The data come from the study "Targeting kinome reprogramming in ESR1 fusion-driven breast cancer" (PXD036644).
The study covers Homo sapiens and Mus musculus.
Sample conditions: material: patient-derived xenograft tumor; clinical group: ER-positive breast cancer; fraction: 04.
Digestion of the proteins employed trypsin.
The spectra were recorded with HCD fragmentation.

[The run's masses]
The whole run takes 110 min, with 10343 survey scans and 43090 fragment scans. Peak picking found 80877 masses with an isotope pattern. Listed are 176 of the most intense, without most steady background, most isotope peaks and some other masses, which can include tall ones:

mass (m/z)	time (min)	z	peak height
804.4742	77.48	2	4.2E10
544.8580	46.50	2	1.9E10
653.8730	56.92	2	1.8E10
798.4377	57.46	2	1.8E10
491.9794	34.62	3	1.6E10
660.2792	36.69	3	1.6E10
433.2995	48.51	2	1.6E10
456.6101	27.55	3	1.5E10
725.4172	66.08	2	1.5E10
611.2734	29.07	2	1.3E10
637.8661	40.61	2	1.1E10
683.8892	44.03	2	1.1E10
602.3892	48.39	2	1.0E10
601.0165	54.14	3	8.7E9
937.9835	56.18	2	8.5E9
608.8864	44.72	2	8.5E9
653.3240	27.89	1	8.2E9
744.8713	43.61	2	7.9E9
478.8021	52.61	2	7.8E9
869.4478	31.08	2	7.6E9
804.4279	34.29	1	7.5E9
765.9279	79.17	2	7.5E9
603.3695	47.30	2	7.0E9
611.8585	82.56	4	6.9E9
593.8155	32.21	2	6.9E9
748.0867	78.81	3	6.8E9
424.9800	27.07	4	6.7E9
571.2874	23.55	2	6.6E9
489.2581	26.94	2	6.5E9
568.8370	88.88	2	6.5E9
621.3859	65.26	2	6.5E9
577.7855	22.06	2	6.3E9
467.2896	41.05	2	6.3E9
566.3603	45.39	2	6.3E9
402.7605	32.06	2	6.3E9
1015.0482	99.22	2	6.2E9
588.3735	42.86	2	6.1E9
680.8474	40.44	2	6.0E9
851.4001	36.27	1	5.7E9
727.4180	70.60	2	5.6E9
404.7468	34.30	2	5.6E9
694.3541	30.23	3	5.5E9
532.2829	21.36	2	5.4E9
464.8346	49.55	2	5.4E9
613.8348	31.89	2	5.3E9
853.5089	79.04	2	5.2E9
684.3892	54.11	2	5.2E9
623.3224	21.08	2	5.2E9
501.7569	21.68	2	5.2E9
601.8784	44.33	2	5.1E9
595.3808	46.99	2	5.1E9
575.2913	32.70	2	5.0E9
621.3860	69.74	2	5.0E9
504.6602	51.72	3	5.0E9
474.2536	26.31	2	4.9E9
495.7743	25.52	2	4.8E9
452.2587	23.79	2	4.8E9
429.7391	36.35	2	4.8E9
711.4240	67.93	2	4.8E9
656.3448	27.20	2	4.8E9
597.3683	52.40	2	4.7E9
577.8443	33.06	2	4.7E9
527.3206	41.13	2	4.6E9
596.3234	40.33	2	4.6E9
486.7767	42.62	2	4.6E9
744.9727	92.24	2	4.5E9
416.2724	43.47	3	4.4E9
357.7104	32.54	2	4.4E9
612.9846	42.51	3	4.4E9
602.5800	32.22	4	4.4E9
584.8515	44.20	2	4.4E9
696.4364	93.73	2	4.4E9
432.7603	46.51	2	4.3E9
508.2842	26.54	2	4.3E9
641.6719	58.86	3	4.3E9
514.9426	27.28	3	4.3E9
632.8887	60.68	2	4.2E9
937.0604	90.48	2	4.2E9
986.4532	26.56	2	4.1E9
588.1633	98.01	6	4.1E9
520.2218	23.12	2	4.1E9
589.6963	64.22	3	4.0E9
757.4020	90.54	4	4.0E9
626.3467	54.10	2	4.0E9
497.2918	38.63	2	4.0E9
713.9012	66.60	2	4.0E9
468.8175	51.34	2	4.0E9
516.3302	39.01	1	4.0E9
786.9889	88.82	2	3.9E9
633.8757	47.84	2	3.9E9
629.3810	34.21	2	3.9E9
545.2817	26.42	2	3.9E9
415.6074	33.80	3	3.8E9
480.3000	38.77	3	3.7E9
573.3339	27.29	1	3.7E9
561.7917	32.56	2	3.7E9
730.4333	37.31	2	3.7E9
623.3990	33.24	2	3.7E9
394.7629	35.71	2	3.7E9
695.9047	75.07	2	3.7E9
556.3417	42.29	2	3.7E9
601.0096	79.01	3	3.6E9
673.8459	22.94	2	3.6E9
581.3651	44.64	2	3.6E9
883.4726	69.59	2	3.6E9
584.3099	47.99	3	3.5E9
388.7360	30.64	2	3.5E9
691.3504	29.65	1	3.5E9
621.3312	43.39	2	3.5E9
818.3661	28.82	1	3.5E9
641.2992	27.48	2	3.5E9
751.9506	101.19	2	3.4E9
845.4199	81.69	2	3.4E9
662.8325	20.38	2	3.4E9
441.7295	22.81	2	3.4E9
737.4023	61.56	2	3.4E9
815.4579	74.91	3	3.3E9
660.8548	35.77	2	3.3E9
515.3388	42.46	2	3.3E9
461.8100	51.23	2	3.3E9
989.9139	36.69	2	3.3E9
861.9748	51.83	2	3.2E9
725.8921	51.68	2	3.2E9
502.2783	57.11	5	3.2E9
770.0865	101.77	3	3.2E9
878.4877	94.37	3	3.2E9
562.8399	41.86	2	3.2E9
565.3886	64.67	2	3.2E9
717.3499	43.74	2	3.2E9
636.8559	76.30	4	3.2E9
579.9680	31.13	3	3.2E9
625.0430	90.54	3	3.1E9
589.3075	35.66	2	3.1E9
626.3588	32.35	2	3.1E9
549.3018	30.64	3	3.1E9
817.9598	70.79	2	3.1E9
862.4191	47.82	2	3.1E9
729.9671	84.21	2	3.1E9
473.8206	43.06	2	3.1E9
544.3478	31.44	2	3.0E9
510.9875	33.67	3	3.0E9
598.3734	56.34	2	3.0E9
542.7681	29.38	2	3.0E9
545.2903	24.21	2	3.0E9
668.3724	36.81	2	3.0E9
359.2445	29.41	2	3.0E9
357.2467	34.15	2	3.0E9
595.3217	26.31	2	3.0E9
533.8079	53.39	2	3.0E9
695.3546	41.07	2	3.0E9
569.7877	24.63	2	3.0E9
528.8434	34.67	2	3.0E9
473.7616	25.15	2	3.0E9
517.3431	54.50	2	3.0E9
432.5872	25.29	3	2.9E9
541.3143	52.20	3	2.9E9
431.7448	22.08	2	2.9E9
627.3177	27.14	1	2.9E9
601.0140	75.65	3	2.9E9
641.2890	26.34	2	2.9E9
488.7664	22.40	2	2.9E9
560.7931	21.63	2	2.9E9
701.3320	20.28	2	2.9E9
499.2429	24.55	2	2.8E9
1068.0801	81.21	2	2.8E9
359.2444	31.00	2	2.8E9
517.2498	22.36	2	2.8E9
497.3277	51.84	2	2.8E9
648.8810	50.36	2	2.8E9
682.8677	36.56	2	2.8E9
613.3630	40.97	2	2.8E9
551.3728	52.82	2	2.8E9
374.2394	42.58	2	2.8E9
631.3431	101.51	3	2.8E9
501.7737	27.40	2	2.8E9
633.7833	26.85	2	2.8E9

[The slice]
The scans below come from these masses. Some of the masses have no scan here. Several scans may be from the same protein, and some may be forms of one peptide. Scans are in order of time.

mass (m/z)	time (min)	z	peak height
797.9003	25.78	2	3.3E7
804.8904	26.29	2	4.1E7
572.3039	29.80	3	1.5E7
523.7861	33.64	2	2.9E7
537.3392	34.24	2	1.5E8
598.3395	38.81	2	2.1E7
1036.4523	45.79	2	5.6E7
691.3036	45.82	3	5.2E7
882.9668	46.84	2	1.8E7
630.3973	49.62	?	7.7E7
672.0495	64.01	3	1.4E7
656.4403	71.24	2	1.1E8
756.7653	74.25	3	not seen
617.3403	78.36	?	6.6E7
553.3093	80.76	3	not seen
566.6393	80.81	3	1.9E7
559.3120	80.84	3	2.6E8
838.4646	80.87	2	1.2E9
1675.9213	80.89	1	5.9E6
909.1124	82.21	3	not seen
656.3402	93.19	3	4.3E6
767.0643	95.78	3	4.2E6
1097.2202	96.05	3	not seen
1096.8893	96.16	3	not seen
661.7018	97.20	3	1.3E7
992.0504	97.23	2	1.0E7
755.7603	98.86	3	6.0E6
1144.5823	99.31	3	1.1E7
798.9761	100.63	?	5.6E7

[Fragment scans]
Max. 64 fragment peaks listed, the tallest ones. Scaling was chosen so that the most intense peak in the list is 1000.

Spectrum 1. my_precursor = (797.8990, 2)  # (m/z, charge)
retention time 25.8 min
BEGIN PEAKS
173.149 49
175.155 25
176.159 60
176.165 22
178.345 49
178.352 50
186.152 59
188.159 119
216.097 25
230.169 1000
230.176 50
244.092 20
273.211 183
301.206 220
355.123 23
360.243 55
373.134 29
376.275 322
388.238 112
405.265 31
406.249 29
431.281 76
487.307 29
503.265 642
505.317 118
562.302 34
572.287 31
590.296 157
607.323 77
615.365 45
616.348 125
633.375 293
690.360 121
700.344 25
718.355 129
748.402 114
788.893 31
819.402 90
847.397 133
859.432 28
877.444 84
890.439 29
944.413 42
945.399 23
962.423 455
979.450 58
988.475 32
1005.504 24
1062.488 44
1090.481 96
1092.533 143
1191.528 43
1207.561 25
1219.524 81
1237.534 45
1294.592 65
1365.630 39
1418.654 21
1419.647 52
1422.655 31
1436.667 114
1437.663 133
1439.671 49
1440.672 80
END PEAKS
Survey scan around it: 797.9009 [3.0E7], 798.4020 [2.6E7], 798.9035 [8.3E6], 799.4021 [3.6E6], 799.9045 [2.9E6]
Assigned peaks: SQ internal at 216.097 | intact tag at 230.169 | DQ internal at 244.092 | a1 at 273.211 | b1 at 301.206 | QED-H2O internal at 355.123 | a2 at 360.243 | QED internal at 373.134 | y1 at 376.275 | b2 at 388.238 | y2-H2O at 487.307 | b3 at 503.265 | y2 at 505.317 | a4 at 562.302 | b4-H2O at 572.287 | b4 at 590.296 | y3-H2O at 615.365 | y3-NH3 at 616.348 | y3 at 633.375 | a5 at 690.360 | b5-H2O at 700.344 | b5 at 718.355 | y4 at 748.402 | prec-H2O++ at 788.893 | a6 at 819.402 | b6 at 847.397 | y5-H2O at 859.432 | y5 at 877.444 | b7-H2O at 944.413 | b7-NH3 at 945.399 | b7 at 962.423 | y6-NH3 at 988.475 | y6 at 1005.504 | a8 at 1062.488 | b8 at 1090.481 | y7 at 1092.533 | a9 at 1191.528 | y8 at 1207.561 | b9 at 1219.524 | y9 at 1294.592
Likeliest peptide: (tmt)-ASDSQEDQEK(tmt)
Posterior probability: 99%
Protein: Grainyhead-like protein 2 homolog (GRHL2, Q6ISB3, Homo sapiens)

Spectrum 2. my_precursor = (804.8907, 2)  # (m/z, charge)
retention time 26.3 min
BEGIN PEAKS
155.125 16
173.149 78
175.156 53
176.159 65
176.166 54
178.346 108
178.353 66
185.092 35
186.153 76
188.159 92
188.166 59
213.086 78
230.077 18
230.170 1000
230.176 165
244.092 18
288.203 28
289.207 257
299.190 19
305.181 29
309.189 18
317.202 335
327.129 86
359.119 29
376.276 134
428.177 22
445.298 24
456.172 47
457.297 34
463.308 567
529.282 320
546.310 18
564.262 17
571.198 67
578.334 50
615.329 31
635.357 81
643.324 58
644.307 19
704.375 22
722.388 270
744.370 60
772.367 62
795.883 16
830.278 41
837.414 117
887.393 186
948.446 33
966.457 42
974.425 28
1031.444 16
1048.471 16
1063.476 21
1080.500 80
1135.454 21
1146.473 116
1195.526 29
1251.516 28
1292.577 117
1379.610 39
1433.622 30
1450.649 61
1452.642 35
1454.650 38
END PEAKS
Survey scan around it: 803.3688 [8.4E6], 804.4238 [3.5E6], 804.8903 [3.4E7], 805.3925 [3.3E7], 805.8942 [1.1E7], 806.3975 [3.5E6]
Assigned peaks: PD-CO internal at 185.092 | PD internal at 213.086 | DN internal at 230.077 | intact tag at 230.170 | NE internal at 244.092 | a1 at 289.207 | b1 at 317.202 | PDN internal at 327.129 | DNE internal at 359.119 | y1 at 376.276 | y2-H2O at 445.298 | PDNE internal at 456.172 | y2 at 463.308 | b3 at 529.282 | PDNED internal at 571.198 | y3 at 578.334 | a4 at 615.329 | y4 at 635.357 | b4 at 643.324 | y5-H2O at 704.375 | y5 at 722.388 | a5 at 744.370 | b5 at 772.367 | prec-H2O++ at 795.883 | y6 at 837.414 | b6 at 887.393 | y7-H2O at 948.446 | y7 at 966.457 | b7 at 974.425 | b8 at 1031.444 | y8-NH3 at 1063.476 | y8 at 1080.500 | b9 at 1146.473 | y9 at 1195.526 | y10 at 1292.577
Likeliest peptide: (tmt)-SPDNEDSGDSK(tmt)
Posterior probability: 99%
Protein: Golgi phosphoprotein 3-like (GOLPH3L, Q9H4A5, Homo sapiens)

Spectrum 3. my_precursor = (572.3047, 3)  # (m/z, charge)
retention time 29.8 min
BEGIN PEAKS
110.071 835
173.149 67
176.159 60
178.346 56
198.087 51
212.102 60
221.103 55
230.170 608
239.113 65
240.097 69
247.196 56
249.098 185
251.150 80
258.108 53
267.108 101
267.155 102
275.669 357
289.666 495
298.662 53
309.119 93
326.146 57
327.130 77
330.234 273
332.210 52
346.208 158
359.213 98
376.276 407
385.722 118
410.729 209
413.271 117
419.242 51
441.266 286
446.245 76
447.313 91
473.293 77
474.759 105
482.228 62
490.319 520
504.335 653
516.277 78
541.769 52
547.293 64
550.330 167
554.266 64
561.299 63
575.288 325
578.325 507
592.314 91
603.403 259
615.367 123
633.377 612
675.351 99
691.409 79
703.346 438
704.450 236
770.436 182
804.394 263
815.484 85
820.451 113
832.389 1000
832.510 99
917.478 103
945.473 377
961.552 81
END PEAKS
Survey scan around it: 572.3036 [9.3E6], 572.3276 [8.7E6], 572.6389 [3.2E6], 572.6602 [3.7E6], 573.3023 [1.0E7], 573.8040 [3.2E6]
Assigned peaks: immonium H at 110.071 | intact tag at 230.170 | HE-CO internal at 239.113 | EQ-H2O internal at 240.097 | HE-H2O internal at 249.098 | LH internal at 251.150 | EQ internal at 258.108 | HE internal at 267.108 | b1 at 359.213 | y1 at 376.276 | y5++ at 385.722 | b2 at 446.245 | y2 at 447.313 | y3 at 504.335 | b7++ at 541.769 | a3 at 547.293 | b3 at 575.288 | y4-H2O at 615.367 | y4 at 633.377 | a4 at 675.351 | b4 at 703.346 | y5 at 770.436 | a5 at 804.394 | b5 at 832.389 | a6 at 917.478 | b6 at 945.473
Likeliest peptide: (tmt)-ESEQELHEGAK(tmt)
Posterior probability: 99%
Protein: NFX1-type zinc finger-containing protein 1 (ZNFX1, Q9P2E3, Homo sapiens)

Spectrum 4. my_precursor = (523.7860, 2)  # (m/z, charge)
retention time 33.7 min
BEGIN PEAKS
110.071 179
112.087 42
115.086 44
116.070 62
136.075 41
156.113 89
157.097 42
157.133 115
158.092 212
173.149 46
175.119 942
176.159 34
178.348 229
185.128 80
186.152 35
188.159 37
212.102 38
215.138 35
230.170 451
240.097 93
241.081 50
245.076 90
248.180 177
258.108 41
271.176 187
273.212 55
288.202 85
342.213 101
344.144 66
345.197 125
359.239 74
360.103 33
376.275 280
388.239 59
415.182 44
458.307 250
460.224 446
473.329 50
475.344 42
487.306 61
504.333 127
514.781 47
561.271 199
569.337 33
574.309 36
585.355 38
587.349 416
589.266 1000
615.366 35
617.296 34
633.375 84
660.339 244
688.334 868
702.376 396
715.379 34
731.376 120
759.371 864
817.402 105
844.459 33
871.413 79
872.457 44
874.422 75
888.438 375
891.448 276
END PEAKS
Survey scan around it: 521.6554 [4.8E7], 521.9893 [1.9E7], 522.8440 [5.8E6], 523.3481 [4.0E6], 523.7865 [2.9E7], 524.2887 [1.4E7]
Assigned peaks: immonium R-NH3 at 112.087 | AI-CO internal at 157.133 | y1-NH3 at 158.092 | y1 at 175.119 | AI internal at 185.128 | intact tag at 230.170 | DE internal at 245.076 | y2-NH3 at 271.176 | y2 at 288.202 | y3-NH3 at 342.213 | DEV internal at 344.144 | b1 at 345.197 | y3 at 359.239 | DEVA internal at 415.182 | y4 at 458.307 | b2 at 460.224 | prec-H2O++ at 514.781 | a3 at 561.271 | y5-H2O at 569.337 | y5 at 587.349 | b3 at 589.266 | a4 at 660.339 | b4 at 688.334 | y6 at 702.376 | a5 at 731.376 | b5 at 759.371 | a6 at 844.459 | b6 at 872.457
Likeliest peptide: (tmt)-DDEVAIR
Posterior probability: 99%
Protein: NFX1-type zinc finger-containing protein 1 (ZNFX1, Q9P2E3, Homo sapiens)

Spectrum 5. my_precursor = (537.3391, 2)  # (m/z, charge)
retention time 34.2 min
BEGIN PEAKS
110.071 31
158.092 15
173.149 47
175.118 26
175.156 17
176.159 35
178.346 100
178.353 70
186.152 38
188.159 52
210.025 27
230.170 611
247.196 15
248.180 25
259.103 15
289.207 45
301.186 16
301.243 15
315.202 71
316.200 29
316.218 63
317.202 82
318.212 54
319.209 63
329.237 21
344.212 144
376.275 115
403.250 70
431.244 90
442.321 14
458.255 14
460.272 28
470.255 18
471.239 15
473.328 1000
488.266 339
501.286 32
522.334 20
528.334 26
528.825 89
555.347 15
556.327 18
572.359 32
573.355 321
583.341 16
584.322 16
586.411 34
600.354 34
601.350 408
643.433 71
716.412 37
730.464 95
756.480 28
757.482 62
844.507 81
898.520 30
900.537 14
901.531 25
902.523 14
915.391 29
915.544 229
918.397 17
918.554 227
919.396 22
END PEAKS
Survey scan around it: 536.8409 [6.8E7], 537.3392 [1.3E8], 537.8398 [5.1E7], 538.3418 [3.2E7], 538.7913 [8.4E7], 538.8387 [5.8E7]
Assigned peaks: intact tag at 230.170 | a2 at 316.218 | b2 at 344.212 | y1 at 376.275 | a3 at 403.250 | b3 at 431.244 | a4 at 460.272 | b4-H2O at 470.255 | y2 at 473.328 | b4 at 488.266 | prec-H2O++ at 528.334 | prec-NH3++ at 528.825 | a5 at 573.355 | b5-H2O at 583.341 | y3 at 586.411 | b5 at 601.350 | y4 at 643.433 | y5 at 730.464
Likeliest peptide: (tmt)-GGSGIPK(tmt)
Posterior probability: 98%
Protein: Kunitz-type protease inhibitor 1 (SPINT1, O43278, Homo sapiens)

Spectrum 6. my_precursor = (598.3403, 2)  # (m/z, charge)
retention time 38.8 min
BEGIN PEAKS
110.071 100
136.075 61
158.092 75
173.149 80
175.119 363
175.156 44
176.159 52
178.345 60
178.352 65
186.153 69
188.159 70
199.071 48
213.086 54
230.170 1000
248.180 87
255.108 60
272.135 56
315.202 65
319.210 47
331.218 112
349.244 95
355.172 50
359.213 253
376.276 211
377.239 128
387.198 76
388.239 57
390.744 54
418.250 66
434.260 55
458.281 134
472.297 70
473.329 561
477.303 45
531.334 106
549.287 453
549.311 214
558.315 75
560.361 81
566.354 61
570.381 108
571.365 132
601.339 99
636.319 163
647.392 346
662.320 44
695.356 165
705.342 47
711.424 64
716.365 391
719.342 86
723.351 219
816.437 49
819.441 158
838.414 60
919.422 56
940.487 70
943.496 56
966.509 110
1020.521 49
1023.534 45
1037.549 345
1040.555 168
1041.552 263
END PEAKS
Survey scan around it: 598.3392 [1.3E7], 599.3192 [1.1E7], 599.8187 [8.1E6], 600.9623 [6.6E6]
Assigned peaks: intact tag at 230.170 | a1 at 349.244 | y1 at 376.276 | b1 at 377.239 | b2 at 434.260 | y2 at 473.329 | b3 at 549.287 | y3 at 560.361 | b4 at 636.319 | y4 at 647.392 | a5 at 695.356 | b5-H2O at 705.342 | b5 at 723.351 | y6 at 819.441
Likeliest peptide: (tmt)-FGDSSPK(tmt)
Posterior probability: 99%
Protein: E3 ubiquitin-protein ligase RNF149 (RNF149, Q8NC42, Homo sapiens)

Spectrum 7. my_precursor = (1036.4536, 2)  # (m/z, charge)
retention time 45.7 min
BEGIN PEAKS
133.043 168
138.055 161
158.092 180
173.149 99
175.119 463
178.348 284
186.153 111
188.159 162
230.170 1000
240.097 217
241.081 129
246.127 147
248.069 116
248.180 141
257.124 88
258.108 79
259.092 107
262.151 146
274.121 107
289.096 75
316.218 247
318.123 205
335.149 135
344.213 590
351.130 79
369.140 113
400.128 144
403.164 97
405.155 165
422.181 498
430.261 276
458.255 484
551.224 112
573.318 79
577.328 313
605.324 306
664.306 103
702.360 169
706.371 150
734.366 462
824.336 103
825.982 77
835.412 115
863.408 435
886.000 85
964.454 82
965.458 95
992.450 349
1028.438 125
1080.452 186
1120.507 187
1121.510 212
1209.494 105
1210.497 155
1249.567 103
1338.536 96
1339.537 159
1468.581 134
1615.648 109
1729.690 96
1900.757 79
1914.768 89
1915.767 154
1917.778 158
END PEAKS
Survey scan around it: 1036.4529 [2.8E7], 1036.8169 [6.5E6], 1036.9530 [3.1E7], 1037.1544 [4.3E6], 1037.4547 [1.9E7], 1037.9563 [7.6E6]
Assigned peaks: immonium C(cam) at 133.043 | y1-NH3 at 158.092 | y1 at 175.119 | intact tag at 230.170 | EQ-H2O internal at 240.097 | EE-H2O internal at 241.081 | C(cam)L-CO internal at 246.127 | SC(cam) internal at 248.069 | QQ internal at 257.124 | EQ internal at 258.108 | EE internal at 259.092 | C(cam)L internal at 274.121 | QC(cam) internal at 289.096 | a1 at 316.218 | y2-NH3 at 318.123 | y2 at 335.149 | b1 at 344.213 | C(cam)LE internal at 403.164 | y3-NH3 at 405.155 | y3 at 422.181 | a2 at 430.261 | b2 at 458.255 | y4 at 551.224 | a3 at 577.328 | b3 at 605.324 | y5 at 664.306 | a4 at 706.371 | b4 at 734.366 | y6 at 824.336 | a5 at 835.412 | b5 at 863.408 | a6 at 964.454 | a6 isotope at 965.458 | b6 at 992.450 | y8 at 1080.452 | b7 at 1120.507 | b7 isotope at 1121.510 | y9 at 1209.494 | y9 isotope at 1210.497 | y10 at 1338.536
Likeliest peptide: (tmt)-NNFEEEQQC(cam)LESC(cam)R
Posterior probability: 99%
Protein: Kunitz-type protease inhibitor 1 (SPINT1, O43278, Homo sapiens)

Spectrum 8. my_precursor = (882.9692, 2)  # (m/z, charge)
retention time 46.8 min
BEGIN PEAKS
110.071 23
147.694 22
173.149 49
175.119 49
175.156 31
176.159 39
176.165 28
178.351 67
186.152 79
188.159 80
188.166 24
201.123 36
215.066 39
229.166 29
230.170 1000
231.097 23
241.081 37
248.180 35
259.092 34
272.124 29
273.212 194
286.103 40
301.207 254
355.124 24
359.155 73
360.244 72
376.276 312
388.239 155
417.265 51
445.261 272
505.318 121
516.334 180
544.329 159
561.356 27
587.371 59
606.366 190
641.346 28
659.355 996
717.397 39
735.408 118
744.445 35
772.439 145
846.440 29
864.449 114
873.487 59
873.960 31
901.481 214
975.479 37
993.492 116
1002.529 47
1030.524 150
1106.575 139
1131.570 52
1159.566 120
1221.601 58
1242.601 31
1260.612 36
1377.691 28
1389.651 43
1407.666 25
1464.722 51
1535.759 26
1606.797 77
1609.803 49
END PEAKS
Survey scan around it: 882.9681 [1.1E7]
Assigned peaks: intact tag at 230.170 | ET internal at 231.097 | EE-H2O internal at 241.081 | EE internal at 259.092 | GVD internal at 272.124 | a1 at 273.212 | b1 at 301.207 | SGVD internal at 359.155 | a2 at 360.244 | y1 at 376.276 | b2 at 388.239 | a3 at 417.265 | b3 at 445.261 | y2 at 505.318 | a4 at 516.334 | b4 at 544.329 | y3 at 606.366 | b5-H2O at 641.346 | b5 at 659.355 | y4-H2O at 717.397 | y4 at 735.408 | a6 at 744.445 | b6 at 772.439 | y5-H2O at 846.440 | y5 at 864.449 | a7 at 873.487 | prec-H2O++ at 873.960 | b7 at 901.481 | y6-H2O at 975.479 | y6 at 993.492 | a8 at 1002.529 | b8 at 1030.524 | y7 at 1106.575 | a9 at 1131.570 | b9 at 1159.566 | y8 at 1221.601 | b10-H2O at 1242.601 | b10 at 1260.612 | y10 at 1377.691 | b11 at 1389.651 | y11 at 1464.722
Likeliest peptide: (tmt)-ASGVDIEEETEK(tmt)
Posterior probability: 99%
Protein: NFX1-type zinc finger-containing protein 1 (ZNFX1, Q9P2E3, Homo sapiens)

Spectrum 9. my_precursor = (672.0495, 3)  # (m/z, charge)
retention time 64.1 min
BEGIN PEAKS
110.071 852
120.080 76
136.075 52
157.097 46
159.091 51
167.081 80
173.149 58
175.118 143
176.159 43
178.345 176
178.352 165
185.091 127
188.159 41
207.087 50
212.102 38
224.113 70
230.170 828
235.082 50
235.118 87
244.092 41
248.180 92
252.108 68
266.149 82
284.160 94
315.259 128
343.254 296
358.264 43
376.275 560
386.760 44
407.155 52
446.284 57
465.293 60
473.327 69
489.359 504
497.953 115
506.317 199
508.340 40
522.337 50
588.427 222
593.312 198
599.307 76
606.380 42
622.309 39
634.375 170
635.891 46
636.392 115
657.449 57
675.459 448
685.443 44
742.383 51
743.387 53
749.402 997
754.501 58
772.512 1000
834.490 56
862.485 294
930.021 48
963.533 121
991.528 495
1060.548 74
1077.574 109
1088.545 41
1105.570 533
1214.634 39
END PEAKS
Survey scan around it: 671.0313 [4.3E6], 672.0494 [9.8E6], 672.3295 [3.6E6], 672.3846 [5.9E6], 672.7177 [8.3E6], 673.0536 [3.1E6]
Assigned peaks: immonium H at 110.071 | immonium Y at 136.075 | PS-CO internal at 157.097 | PS-H2O internal at 167.081 | PS internal at 185.091 | NH-CO internal at 224.113 | intact tag at 230.170 | HP internal at 235.118 | QD internal at 244.092 | NH internal at 252.108 | PSV-H2O internal at 266.149 | PSV internal at 284.160 | a1 at 315.259 | b1 at 343.254 | y1-H2O at 358.264 | y1 at 376.275 | y5++ at 386.760 | YQD internal at 407.155 | y6-H2O++ at 446.284 | y2 at 489.359 | b2 at 506.317 | y3 at 588.427 | a3 at 606.380 | b3 at 634.375 | y4-H2O at 657.449 | y4 at 675.459 | b4 at 749.402 | y5-H2O at 754.501 | y5 at 772.512 | a5 at 834.490 | b5 at 862.485 | a6 at 963.533 | b6 at 991.528 | a7 at 1077.574 | b7-NH3 at 1088.545 | b7 at 1105.570
Likeliest peptide: (tmt)-IYQDLENHPSVLK(tmt)
Posterior probability: 99%
Protein: NFX1-type zinc finger-containing protein 1 (ZNFX1, Q9P2E3, Homo sapiens)

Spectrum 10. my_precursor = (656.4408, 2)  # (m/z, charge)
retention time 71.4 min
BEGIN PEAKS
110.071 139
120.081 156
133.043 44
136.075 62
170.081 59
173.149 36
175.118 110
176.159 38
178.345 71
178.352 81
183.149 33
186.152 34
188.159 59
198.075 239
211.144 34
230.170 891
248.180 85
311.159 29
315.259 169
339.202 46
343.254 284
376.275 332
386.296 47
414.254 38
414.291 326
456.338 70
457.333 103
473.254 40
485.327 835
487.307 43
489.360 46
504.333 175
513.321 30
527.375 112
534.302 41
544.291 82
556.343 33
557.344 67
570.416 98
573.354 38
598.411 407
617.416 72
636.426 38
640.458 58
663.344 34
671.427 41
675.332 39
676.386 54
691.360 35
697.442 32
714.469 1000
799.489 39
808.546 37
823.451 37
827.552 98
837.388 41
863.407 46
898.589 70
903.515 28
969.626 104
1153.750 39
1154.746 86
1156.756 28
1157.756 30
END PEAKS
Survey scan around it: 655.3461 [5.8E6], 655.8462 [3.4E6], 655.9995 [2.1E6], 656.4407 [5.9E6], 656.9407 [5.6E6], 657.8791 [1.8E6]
Assigned peaks: IP-CO internal at 183.149 | IP internal at 211.144 | intact tag at 230.170 | a1 at 315.259 | PLQ internal at 339.202 | b1 at 343.254 | y1 at 376.275 | a2 at 386.296 | b2 at 414.291 | a3 at 457.333 | b3 at 485.327 | y2-NH3 at 487.307 | y2 at 504.333 | a4 at 570.416 | b4 at 598.411 | y3 at 617.416 | y4-NH3 at 697.442 | y4 at 714.469 | b6 at 808.546 | y5 at 827.552 | y6 at 898.589 | y7 at 969.626
Likeliest peptide: (tmt)-LAAIPLQK(tmt)
Posterior probability: 99%
Protein: Grainyhead-like protein 2 homolog (GRHL2, Q6ISB3, Homo sapiens)

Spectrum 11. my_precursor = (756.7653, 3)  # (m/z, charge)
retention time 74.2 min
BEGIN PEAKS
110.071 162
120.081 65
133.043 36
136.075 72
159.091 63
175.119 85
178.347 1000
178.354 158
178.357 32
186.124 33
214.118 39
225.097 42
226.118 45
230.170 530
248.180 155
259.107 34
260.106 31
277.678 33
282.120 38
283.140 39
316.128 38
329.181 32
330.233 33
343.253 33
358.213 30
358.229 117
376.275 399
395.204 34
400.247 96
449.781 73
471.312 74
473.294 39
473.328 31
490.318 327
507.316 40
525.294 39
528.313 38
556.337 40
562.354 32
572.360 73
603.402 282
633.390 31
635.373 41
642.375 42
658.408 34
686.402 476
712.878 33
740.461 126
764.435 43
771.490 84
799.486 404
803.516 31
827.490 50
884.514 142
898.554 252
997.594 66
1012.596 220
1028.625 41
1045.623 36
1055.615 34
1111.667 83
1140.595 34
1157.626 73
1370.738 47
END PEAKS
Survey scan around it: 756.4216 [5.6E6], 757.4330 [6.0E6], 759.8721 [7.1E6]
Assigned peaks: immonium H at 110.071 | immonium C(cam) at 133.043 | VN-CO internal at 186.124 | VN internal at 214.118 | SH internal at 225.097 | intact tag at 230.170 | VC(cam) internal at 260.106 | GSH internal at 282.120 | LTN internal at 329.181 | a1 at 330.233 | b1 at 358.229 | y1 at 376.275 | LGSH internal at 395.204 | b2 at 471.312 | y2-NH3 at 473.294 | y2 at 490.318 | b3 at 572.360 | y3 at 603.402 | a4 at 658.408 | b4 at 686.402 | y4 at 740.461 | a5 at 771.490 | b5 at 799.486 | y5 at 827.490 | y6 at 884.514 | b6 at 898.554 | y7 at 997.594 | b7 at 1012.596 | b8 at 1111.667 | y8-NH3 at 1140.595 | y8 at 1157.626 | y10 at 1370.738
Likeliest peptide: (tmt)-QLTNLVNVC(cam)LGSHINK(tmt)
Posterior probability: 99%
Protein: Syndetin (VPS50, Q96JG6, Homo sapiens)

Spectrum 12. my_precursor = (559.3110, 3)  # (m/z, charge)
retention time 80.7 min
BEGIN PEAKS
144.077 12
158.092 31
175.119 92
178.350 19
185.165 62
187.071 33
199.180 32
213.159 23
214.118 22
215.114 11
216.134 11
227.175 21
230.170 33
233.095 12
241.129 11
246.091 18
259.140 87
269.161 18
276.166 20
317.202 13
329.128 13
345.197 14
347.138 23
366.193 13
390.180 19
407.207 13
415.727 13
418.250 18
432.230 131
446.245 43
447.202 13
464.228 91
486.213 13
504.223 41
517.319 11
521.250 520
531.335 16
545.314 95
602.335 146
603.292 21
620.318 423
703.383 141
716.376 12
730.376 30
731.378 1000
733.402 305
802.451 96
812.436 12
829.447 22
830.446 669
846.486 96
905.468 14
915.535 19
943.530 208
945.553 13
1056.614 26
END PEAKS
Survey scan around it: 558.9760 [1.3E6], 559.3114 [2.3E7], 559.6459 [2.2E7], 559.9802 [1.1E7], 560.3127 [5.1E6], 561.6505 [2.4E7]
Assigned peaks: y1-NH3 at 158.092 | y1 at 175.119 | VI-CO internal at 185.165 | GE internal at 187.071 | IL-CO internal at 199.180 | VI internal at 213.159 | VGG internal at 214.118 | IL internal at 227.175 | intact tag at 230.170 | MT internal at 233.095 | GGM internal at 246.091 | y2-NH3 at 259.140 | y2 at 276.166 | b1 at 317.202 | GGMT internal at 347.138 | y3-NH3 at 390.180 | y3 at 407.207 | b2 at 432.230 | y4-NH3 at 447.202 | y4 at 464.228 | y5-NH3 at 504.223 | a3 at 517.319 | y5 at 521.250 | b3 at 545.314 | b4 at 602.335 | y6-NH3 at 603.292 | y6 at 620.318 | a5 at 703.383 | y7-NH3 at 716.376 | b5 at 731.378 | y7 at 733.402 | a6 at 802.451 | b6-H2O at 812.436 | b6 at 830.446 | y8 at 846.486 | a7 at 915.535 | b7 at 943.530 | y9 at 945.553 | b8 at 1056.614
Likeliest peptide: (tmt)-SDIGEVILVGGMTR
Posterior probability: 99%
Protein: Stress-70 protein, mitochondrial (HSPA9, P38646, Homo sapiens)

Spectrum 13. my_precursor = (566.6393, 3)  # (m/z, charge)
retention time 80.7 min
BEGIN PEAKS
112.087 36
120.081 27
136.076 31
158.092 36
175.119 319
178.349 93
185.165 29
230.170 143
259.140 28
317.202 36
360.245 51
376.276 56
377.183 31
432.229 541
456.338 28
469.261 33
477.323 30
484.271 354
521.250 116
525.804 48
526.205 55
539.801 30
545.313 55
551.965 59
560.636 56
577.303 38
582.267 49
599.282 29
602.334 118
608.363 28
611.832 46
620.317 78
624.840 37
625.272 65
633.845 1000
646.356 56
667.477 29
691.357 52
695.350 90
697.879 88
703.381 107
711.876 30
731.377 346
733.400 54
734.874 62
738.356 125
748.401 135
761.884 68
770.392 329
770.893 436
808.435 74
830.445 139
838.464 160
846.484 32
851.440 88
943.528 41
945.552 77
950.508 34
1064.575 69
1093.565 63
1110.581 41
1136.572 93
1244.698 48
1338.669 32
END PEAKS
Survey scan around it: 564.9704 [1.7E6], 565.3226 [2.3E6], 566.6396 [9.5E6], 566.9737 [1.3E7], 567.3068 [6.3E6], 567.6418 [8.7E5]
Compared with scan 12, the neutral mass is about 21.98 Da heavier. Recurring here: that scan's b3, b4, y1, y5, y6, y7, y8 and y9.
Assigned peaks: immonium R-NH3 at 112.087 | y1-NH3 at 158.092 | y1 at 175.119 | intact tag at 230.170 | y2-NH3 at 259.140 | b1 at 317.202 | b2 at 432.229 | y5 at 521.250 | b3 at 545.313 | prec-H2O+++ at 560.636 | y11++ at 577.303 | b4 at 602.334 | y6 at 620.317 | y12-H2O++ at 624.840 | y12++ at 633.845 | y13++ at 691.357 | y7 at 733.400 | y8 at 846.484 | y9 at 945.552 | y11-NH3 at 1136.572
Likeliest peptide: (tmt)-SDIGEVILVGGMTR with a sodium ion in place of a proton (+21.982 Da) (unlocalised)
Posterior probability: 90%
Protein: Stress-70 protein, mitochondrial (HSPA9, P38646, Homo sapiens)

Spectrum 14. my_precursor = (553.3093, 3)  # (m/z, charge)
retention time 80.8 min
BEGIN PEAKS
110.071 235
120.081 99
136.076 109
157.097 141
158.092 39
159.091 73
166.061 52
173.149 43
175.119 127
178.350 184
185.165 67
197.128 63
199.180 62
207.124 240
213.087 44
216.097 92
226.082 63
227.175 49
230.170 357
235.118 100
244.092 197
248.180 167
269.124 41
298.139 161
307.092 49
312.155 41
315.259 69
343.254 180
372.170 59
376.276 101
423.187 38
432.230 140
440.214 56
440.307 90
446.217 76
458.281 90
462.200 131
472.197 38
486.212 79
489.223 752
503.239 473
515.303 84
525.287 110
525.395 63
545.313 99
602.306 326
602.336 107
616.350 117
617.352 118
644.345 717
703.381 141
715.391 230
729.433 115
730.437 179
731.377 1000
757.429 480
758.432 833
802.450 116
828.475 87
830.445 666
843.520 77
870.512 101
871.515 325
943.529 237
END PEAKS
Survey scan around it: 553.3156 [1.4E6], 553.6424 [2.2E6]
Against scan 12, this peptide measures about 18.01 Da lighter. The peaks in common include that scan's b2, b3, b4, b5, b6, b7 and y1. Moved by the same mass: that scan's y4 to 446.217, y5 to 503.239, y6 to 602.306, y7 to 715.391, y8 to 828.475.
Assigned peaks: y1-NH3 at 158.092 | y1 at 175.119 | intact tag at 230.170 | y3-NH3 at 372.170 | b2 at 432.230 | y4 at 446.217 | y5-NH3 at 486.212 | y5 at 503.239 | b3 at 545.313 | y6 at 602.306 | b4 at 602.336 | a5 at 703.381 | y7 at 715.391 | b5 at 731.377 | a6 at 802.450 | y8 at 828.475 | b6 at 830.445 | b7 at 943.529
Likeliest peptide: (tmt)-SDIGEVILVGGMT(-h2o)R
Posterior probability: 85%
Protein: Stress-70 protein, mitochondrial (HSPA9, P38646, Homo sapiens)

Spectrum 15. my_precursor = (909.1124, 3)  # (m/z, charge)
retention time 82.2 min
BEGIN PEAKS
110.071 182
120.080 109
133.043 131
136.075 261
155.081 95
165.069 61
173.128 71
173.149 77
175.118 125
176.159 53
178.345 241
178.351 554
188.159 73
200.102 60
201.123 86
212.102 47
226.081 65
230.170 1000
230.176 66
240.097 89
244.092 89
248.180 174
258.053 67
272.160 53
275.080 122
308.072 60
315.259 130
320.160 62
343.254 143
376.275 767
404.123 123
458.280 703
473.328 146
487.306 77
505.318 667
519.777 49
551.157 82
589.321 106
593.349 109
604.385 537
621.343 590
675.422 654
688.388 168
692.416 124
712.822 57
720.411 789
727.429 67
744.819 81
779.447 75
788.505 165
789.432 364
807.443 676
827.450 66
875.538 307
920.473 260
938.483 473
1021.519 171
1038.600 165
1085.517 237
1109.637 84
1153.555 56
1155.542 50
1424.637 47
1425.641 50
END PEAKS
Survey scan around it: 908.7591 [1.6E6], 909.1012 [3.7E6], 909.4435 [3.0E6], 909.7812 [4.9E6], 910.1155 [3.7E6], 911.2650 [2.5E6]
Assigned peaks: immonium C(cam) at 133.043 | immonium Y at 136.075 | SL-CO internal at 173.128 | QA internal at 200.102 | SL internal at 201.123 | NE-H2O internal at 226.081 | intact tag at 230.170 | NE internal at 244.092 | SLA internal at 272.160 | C(cam)N internal at 275.080 | M(ox)C(cam) internal at 308.072 | a1 at 315.259 | b1 at 343.254 | y1 at 376.275 | C(cam)NE internal at 404.123 | b2 at 458.280 | y2-H2O at 487.306 | y2 at 505.318 | M(ox)C(cam)NE internal at 551.157 | a3 at 593.349 | y3 at 604.385 | b3 at 621.343 | y4 at 675.422 | a4 at 692.416 | b4 at 720.411 | a5 at 779.447 | y5 at 788.505 | b5-H2O at 789.432 | b5 at 807.443 | y6 at 875.538 | b6-H2O at 920.473 | b6 at 938.483 | b7-CH4SO at 1021.519 | y7 at 1038.600 | b7 at 1085.517 | y8 at 1109.637 | b10-CH4SO at 1424.637 | b10-CH4SO isotope at 1425.641
Likeliest peptide: (tmt)-LDYVSMM(ox)C(cam)NEQAYSLAVEK(tmt)
Posterior probability: 50%
Close rivals: (tmt)-LDYVSMM(ox)C(cam)NEQAYSIAVEK(tmt), 50%
The I/L forms fit the peaks equally well.
Protein: NADH dehydrogenase [ubiquinone] iron-sulfur protein 2, mitochondrial (NDUFS2, O75306, Homo sapiens)

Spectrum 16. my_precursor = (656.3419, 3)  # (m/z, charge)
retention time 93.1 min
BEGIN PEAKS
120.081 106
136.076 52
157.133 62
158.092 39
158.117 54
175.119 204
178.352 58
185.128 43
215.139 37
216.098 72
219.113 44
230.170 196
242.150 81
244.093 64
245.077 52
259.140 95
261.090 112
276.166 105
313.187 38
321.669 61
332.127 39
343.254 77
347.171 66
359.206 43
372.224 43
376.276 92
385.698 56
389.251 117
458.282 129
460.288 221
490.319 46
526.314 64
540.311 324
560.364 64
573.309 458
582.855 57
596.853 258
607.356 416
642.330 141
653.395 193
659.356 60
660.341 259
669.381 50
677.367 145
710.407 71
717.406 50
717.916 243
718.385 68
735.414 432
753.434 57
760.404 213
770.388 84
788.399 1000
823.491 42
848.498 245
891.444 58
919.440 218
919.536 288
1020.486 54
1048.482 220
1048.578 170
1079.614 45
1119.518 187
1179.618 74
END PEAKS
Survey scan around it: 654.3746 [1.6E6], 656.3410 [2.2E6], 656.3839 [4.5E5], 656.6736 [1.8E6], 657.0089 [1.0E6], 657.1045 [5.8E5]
Assigned peaks: immonium F at 120.081 | AL-CO internal at 157.133 | y1-NH3 at 158.092 | y1 at 175.119 | AL internal at 185.128 | LT internal at 215.139 | SQ internal at 216.098 | FA internal at 219.113 | intact tag at 230.170 | LQ internal at 242.150 | y2-NH3 at 259.140 | ME internal at 261.090 | y2 at 276.166 | ALQ internal at 313.187 | MEA internal at 332.127 | b1 at 343.254 | QFA internal at 347.171 | y6-H2O++ at 359.206 | y3-NH3 at 372.224 | y3 at 389.251 | b2 at 458.282 | y4 at 460.288 | b3 at 573.309 | y5 at 607.356 | b4-H2O at 642.330 | b4 at 660.341 | y6-H2O at 717.406 | y6-NH3 at 718.385 | y6 at 735.414 | a5 at 760.404 | b5-H2O at 770.388 | b5 at 788.399 | y7 at 848.498 | a6 at 891.444 | b6 at 919.440 | y8 at 919.536 | a7 at 1020.486 | b7 at 1048.482 | y9 at 1048.578 | b8 at 1119.518 | y10 at 1179.618
Likeliest peptide: (tmt)-LDDSQMEALQFALTR
Posterior probability: 99%
Protein: NFX1-type zinc finger-containing protein 1 (ZNFX1, Q9P2E3, Homo sapiens)

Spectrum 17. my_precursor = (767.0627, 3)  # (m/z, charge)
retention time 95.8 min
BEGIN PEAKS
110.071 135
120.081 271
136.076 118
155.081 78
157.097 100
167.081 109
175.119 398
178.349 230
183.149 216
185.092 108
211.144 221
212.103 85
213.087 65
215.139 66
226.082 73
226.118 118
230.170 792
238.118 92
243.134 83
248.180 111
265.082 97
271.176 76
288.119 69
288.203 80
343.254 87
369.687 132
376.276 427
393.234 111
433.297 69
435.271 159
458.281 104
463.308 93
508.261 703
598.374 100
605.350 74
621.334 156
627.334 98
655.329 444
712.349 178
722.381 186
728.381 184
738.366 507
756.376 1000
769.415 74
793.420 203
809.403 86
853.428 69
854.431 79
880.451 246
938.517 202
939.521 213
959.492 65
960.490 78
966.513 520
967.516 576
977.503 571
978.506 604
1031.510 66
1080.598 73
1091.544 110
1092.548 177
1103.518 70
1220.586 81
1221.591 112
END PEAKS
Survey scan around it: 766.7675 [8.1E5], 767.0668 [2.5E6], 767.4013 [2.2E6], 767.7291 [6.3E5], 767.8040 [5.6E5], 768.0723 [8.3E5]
Assigned peaks: immonium F at 120.081 | immonium Y at 136.076 | PS-CO internal at 157.097 | PS-H2O internal at 167.081 | y1 at 175.119 | PL-CO internal at 183.149 | PS internal at 185.092 | PL internal at 211.144 | NP internal at 212.103 | IE-CO internal at 215.139 | intact tag at 230.170 | IE internal at 243.134 | y2-NH3 at 271.176 | TGE internal at 288.119 | y2 at 288.203 | b1 at 393.234 | y3 at 435.271 | b2 at 508.261 | y5 at 621.334 | a3 at 627.334 | b3 at 655.329 | y6 at 722.381 | a4 at 728.381 | b4-H2O at 738.366 | b4 at 756.376 | y7 at 793.420 | b5 at 853.428 | y8 at 880.451 | a6 at 938.517 | a6 isotope at 939.521 | y9-H2O at 959.492 | y9-H2O isotope at 960.490 | b6 at 966.513 | b6 isotope at 967.516 | y9 at 977.503 | y9 isotope at 978.506 | y10 at 1091.544 | y11 at 1220.586 | y11 isotope at 1221.591
Likeliest peptide: (tmt)-YDFTPLIENPSATGEFLR
Posterior probability: 99%
Protein: NFX1-type zinc finger-containing protein 1 (ZNFX1, Q9P2E3, Homo sapiens)

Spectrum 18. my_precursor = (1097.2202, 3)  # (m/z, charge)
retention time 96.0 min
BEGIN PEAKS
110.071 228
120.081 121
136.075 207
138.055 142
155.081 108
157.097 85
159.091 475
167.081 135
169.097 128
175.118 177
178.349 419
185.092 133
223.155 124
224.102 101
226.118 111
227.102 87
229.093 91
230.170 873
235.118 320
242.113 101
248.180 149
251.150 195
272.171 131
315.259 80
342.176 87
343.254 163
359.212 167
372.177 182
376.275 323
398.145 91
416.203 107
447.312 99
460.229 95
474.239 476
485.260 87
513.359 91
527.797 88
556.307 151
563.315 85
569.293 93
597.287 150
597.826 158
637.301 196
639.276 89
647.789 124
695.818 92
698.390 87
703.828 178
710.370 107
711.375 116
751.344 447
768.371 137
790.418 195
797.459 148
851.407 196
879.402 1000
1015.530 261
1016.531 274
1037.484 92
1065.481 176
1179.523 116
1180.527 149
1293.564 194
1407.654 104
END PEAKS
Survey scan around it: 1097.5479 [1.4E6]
Assigned peaks: immonium H at 110.071 | immonium Y at 136.075 | immonium W at 159.091 | GPS-H2O internal at 224.102 | PGA internal at 226.118 | intact tag at 230.170 | GPS internal at 242.113 | NNL internal at 342.176 | b1 at 359.212 | PHH internal at 372.177 | PGAPH internal at 460.229 | b2 at 474.239 | PHHL internal at 485.260 | y5 at 556.307 | PGAPHH internal at 597.287 | b3 at 637.301 | b4 at 751.344 | y7 at 790.418 | a5 at 851.407 | b5 at 879.402 | y10 at 1015.530 | y10 isotope at 1016.531 | a6 at 1037.484 | b6 at 1065.481 | b7 at 1179.523 | b7 isotope at 1180.527 | b8 at 1293.564
Likeliest peptide: (tmt)-EDYNQWNNLIEGIGPSLTPGAPHHLSSL isolated at M+1
Posterior probability: 90%
Protein: Platelet-activating factor acetylhydrolase 2, cytoplasmic (PAFAH2, Q99487, Homo sapiens)

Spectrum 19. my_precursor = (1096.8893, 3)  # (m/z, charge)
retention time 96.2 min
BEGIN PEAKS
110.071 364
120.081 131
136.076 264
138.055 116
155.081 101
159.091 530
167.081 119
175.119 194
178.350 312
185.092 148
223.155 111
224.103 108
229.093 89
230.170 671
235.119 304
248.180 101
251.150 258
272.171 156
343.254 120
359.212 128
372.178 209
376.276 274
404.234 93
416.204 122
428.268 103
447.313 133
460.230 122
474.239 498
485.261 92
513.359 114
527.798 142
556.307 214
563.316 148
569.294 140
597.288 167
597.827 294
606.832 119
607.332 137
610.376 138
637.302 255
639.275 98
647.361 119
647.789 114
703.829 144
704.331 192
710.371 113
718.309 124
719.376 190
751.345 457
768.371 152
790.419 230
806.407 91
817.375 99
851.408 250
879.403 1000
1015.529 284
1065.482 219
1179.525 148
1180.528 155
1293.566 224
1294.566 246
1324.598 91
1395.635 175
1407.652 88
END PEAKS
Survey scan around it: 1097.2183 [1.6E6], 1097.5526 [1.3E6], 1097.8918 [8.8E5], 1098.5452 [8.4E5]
Assigned peaks: immonium H at 110.071 | immonium Y at 136.076 | immonium W at 159.091 | intact tag at 230.170 | b1 at 359.212 | PHH internal at 372.178 | PGAPH internal at 460.230 | b2 at 474.239 | PHHL internal at 485.261 | y5 at 556.307 | PGAPHH internal at 597.288 | b3 at 637.302 | b4 at 751.345 | y7 at 790.419 | a5 at 851.408 | b5 at 879.403 | y10 at 1015.529 | b6 at 1065.482 | b7 at 1179.525 | b7 isotope at 1180.528 | b8 at 1293.566 | b8 isotope at 1294.566
Likeliest peptide: (tmt)-EDYNQWNNLIEGIGPSLTPGAPHHLSSL
Posterior probability: 90%
Protein: Platelet-activating factor acetylhydrolase 2, cytoplasmic (PAFAH2, Q99487, Homo sapiens)

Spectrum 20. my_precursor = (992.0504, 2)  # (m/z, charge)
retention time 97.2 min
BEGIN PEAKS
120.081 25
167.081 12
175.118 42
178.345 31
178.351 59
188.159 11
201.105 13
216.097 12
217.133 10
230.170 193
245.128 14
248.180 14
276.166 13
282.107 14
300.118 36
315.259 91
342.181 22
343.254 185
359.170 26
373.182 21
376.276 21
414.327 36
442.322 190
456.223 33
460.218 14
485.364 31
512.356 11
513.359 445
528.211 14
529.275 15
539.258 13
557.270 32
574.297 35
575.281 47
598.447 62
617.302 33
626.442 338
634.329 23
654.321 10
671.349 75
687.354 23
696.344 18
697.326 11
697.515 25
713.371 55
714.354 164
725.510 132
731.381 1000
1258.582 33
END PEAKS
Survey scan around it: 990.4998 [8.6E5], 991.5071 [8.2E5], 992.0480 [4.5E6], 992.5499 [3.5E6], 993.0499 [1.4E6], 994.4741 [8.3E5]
Assigned peaks: immonium F at 120.081 | y1 at 175.118 | NT internal at 216.097 | PF-CO internal at 217.133 | intact tag at 230.170 | PF internal at 245.128 | y2 at 276.166 | PSD-H2O internal at 282.107 | PSD internal at 300.118 | a1 at 315.259 | PPF internal at 342.181 | b1 at 343.254 | PFN internal at 359.170 | y3-NH3 at 373.182 | a2 at 414.327 | b2 at 442.322 | PPFN internal at 456.223 | PFNT internal at 460.218 | a3 at 485.364 | b3 at 513.359 | PMPSD internal at 528.211 | PPFNT internal at 557.270 | a4 at 598.447 | y5-NH3 at 617.302 | b4 at 626.442 | y5 at 634.329 | a5 at 697.515 | y6-H2O at 713.371 | y6-NH3 at 714.354 | b5 at 725.510 | y6 at 731.381 | y11 at 1258.582
Likeliest peptide: (tmt)-LVALVPMPSDPPFNTR
Posterior probability: 99%
Protein: Grainyhead-like protein 2 homolog (GRHL2, Q6ISB3, Homo sapiens)

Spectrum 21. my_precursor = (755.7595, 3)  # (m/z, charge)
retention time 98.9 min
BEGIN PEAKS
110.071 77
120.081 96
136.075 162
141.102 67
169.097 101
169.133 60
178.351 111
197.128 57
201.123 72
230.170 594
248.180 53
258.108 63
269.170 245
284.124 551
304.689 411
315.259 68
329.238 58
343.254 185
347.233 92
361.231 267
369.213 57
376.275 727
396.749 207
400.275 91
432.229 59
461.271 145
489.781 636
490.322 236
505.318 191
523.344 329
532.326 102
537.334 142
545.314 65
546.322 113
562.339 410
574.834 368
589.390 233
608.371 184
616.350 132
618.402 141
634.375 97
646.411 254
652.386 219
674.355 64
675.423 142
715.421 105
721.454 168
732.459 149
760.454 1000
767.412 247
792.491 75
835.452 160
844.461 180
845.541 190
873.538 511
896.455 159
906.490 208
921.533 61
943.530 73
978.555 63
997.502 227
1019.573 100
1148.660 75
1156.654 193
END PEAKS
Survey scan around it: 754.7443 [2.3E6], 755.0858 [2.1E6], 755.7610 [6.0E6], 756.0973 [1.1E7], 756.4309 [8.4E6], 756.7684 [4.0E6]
Assigned peaks: immonium Y at 136.075 | intact tag at 230.170 | y1 at 376.275 | b2 at 432.229 | y2 at 505.318 | b3 at 545.314 | b4 at 616.350 | y3 at 618.402 | b5 at 715.421 | b6 at 844.461 | b7 at 943.530
Likeliest peptide: (tmt)-DSIAVEVYSVQNILEK(tmt)
Posterior probability: 99%
Protein: NFX1-type zinc finger-containing protein 1 (ZNFX1, Q9P2E3, Homo sapiens)
Further peaks fit a co-eluting peptide: (tmt)-VAHALAEGLGVIAC(cam)IGEK(tmt) [z=3] - b2 at 400.275 | b3 at 537.334 | y3 at 562.339 | b4 at 608.371 | y4 at 675.423 | b5 at 721.454 | b6 at 792.491 | y5 at 835.452 | y6 at 906.490 | b7 at 921.533 | b8 at 978.555 | y7 at 1019.573 | b10 at 1148.660

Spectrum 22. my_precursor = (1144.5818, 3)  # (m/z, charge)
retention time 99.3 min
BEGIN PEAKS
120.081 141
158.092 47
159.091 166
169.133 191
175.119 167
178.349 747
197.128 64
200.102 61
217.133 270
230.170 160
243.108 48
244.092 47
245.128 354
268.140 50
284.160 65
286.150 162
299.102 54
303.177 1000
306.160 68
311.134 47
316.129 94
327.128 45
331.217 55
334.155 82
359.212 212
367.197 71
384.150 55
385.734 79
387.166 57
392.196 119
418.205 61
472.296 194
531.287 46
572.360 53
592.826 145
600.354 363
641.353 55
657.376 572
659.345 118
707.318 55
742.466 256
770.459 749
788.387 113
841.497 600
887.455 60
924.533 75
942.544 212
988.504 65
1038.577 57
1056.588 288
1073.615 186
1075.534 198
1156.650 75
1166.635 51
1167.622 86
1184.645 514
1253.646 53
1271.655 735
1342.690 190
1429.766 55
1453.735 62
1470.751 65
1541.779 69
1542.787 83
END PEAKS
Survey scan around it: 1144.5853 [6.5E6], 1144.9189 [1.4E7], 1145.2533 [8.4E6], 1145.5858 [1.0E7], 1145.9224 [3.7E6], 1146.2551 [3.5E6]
Assigned peaks: immonium F at 120.081 | y1-NH3 at 158.092 | immonium W at 159.091 | PV-CO internal at 169.133 | y1 at 175.119 | PV internal at 197.128 | AQ internal at 200.102 | PF-CO internal at 217.133 | intact tag at 230.170 | NQ internal at 243.108 | DQ internal at 244.092 | PF internal at 245.128 | PVS internal at 284.160 | y2-NH3 at 286.150 | y2 at 303.177 | FW-CO internal at 306.160 | WE internal at 316.129 | a1 at 331.217 | FW internal at 334.155 | b1 at 359.212 | WEA internal at 387.166 | PFF internal at 392.196 | y3 at 418.205 | b2 at 472.296 | y4 at 531.287 | a3 at 572.360 | b3 at 600.354 | b4 at 657.376 | y5 at 659.345 | PFFWE internal at 707.318 | a5 at 742.466 | b5 at 770.459 | y6 at 788.387 | b6 at 841.497 | y7 at 887.455 | b7-H2O at 924.533 | b7 at 942.544 | y8 at 988.504 | b8-H2O at 1038.577 | b8 at 1056.588 | y9 at 1075.534 | a9 at 1156.650 | b9-H2O at 1166.635 | b9-NH3 at 1167.622 | b9 at 1184.645 | y11-H2O at 1253.646 | y11 at 1271.655 | y12 at 1342.690 | y13-NH3 at 1453.735 | y13 at 1470.751 | y14 at 1541.779 | y14 isotope at 1542.787
Likeliest peptide: (tmt)-ELQGLATNQPFFWEAQAPVSTVEQLDQR
Posterior probability: 99%
Protein: Probable ATP-dependent RNA helicase DDX49 (DDX49, Q9Y6V7, Homo sapiens)

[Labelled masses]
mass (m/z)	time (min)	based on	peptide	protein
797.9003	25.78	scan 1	(tmt)-ASDSQEDQEK(tmt)	GRHL2
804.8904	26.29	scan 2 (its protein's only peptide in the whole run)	(tmt)-SPDNEDSGDSK(tmt)	GOLPH3L (rests on one peptide)
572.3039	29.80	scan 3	(tmt)-ESEQELHEGAK(tmt)	ZNFX1
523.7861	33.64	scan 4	(tmt)-DDEVAIR	ZNFX1
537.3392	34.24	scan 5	(tmt)-GGSGIPK(tmt)	SPINT1
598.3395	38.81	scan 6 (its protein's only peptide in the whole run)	(tmt)-FGDSSPK(tmt)	RNF149 (rests on one peptide)
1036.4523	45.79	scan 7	(tmt)-NNFEEEQQC(cam)LESC(cam)R	SPINT1
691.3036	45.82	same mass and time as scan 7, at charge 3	(tmt)-NNFEEEQQC(cam)LESC(cam)R	SPINT1
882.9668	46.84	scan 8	(tmt)-ASGVDIEEETEK(tmt)	ZNFX1
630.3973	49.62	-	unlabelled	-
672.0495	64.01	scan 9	(tmt)-IYQDLENHPSVLK(tmt)	ZNFX1
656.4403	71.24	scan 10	(tmt)-LAAIPLQK(tmt)	GRHL2
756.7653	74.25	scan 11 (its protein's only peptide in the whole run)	(tmt)-QLTNLVNVC(cam)LGSHINK(tmt)	VPS50 (rests on one peptide)
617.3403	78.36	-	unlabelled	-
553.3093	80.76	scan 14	(tmt)-SDIGEVILVGGMT(-h2o)R	HSPA9
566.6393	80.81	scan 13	(tmt)-SDIGEVILVGGMTR and a sodium ion in place of a proton (+21.982 Da), position not fixed by the fragments	HSPA9
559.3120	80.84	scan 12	(tmt)-SDIGEVILVGGMTR	HSPA9
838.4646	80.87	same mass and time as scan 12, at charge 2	(tmt)-SDIGEVILVGGMTR	HSPA9
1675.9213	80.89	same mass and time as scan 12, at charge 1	(tmt)-SDIGEVILVGGMTR	HSPA9
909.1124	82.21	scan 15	(tmt)-LDYVSMM(ox)C(cam)NEQAYSLAVEK(tmt) (I or L uncertain)	NDUFS2
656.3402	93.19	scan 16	(tmt)-LDDSQMEALQFALTR	ZNFX1
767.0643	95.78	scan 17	(tmt)-YDFTPLIENPSATGEFLR	ZNFX1
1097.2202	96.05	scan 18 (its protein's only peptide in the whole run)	(tmt)-EDYNQWNNLIEGIGPSLTPGAPHHLSSL isolated at M+1	PAFAH2 (rests on one peptide)
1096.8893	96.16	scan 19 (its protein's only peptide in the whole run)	(tmt)-EDYNQWNNLIEGIGPSLTPGAPHHLSSL	PAFAH2 (rests on one peptide)
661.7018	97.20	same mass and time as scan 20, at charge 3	(tmt)-LVALVPMPSDPPFNTR	GRHL2
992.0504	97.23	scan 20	(tmt)-LVALVPMPSDPPFNTR	GRHL2
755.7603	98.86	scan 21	(tmt)-DSIAVEVYSVQNILEK(tmt)	ZNFX1
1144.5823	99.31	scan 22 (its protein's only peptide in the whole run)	(tmt)-ELQGLATNQPFFWEAQAPVSTVEQLDQR	DDX49 (rests on one peptide)
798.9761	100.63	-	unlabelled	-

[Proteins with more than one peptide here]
- Scans 1, 10 and 20: 3 peptides of Grainyhead-like protein 2 homolog (GRHL2, Q6ISB3, Homo sapiens). These scans cover residues 11-26, 85-94 and 454-461 of its 625 residues.
- Scans 3, 4, 8, 9, 16, 17 and 21: 7 peptides of NFX1-type zinc finger-containing protein 1 (ZNFX1, Q9P2E3, Homo sapiens). These scans cover residues 282-293, 555-572, 598-612, 724-734, 1087-1099, 1609-1615 and 1782-1797 of its 1918 residues.
- Scans 5 and 7: 2 peptides of Kunitz-type protease inhibitor 1 (SPINT1, O43278, Homo sapiens). These scans cover residues 158-164 and 429-442 of its 529 residues.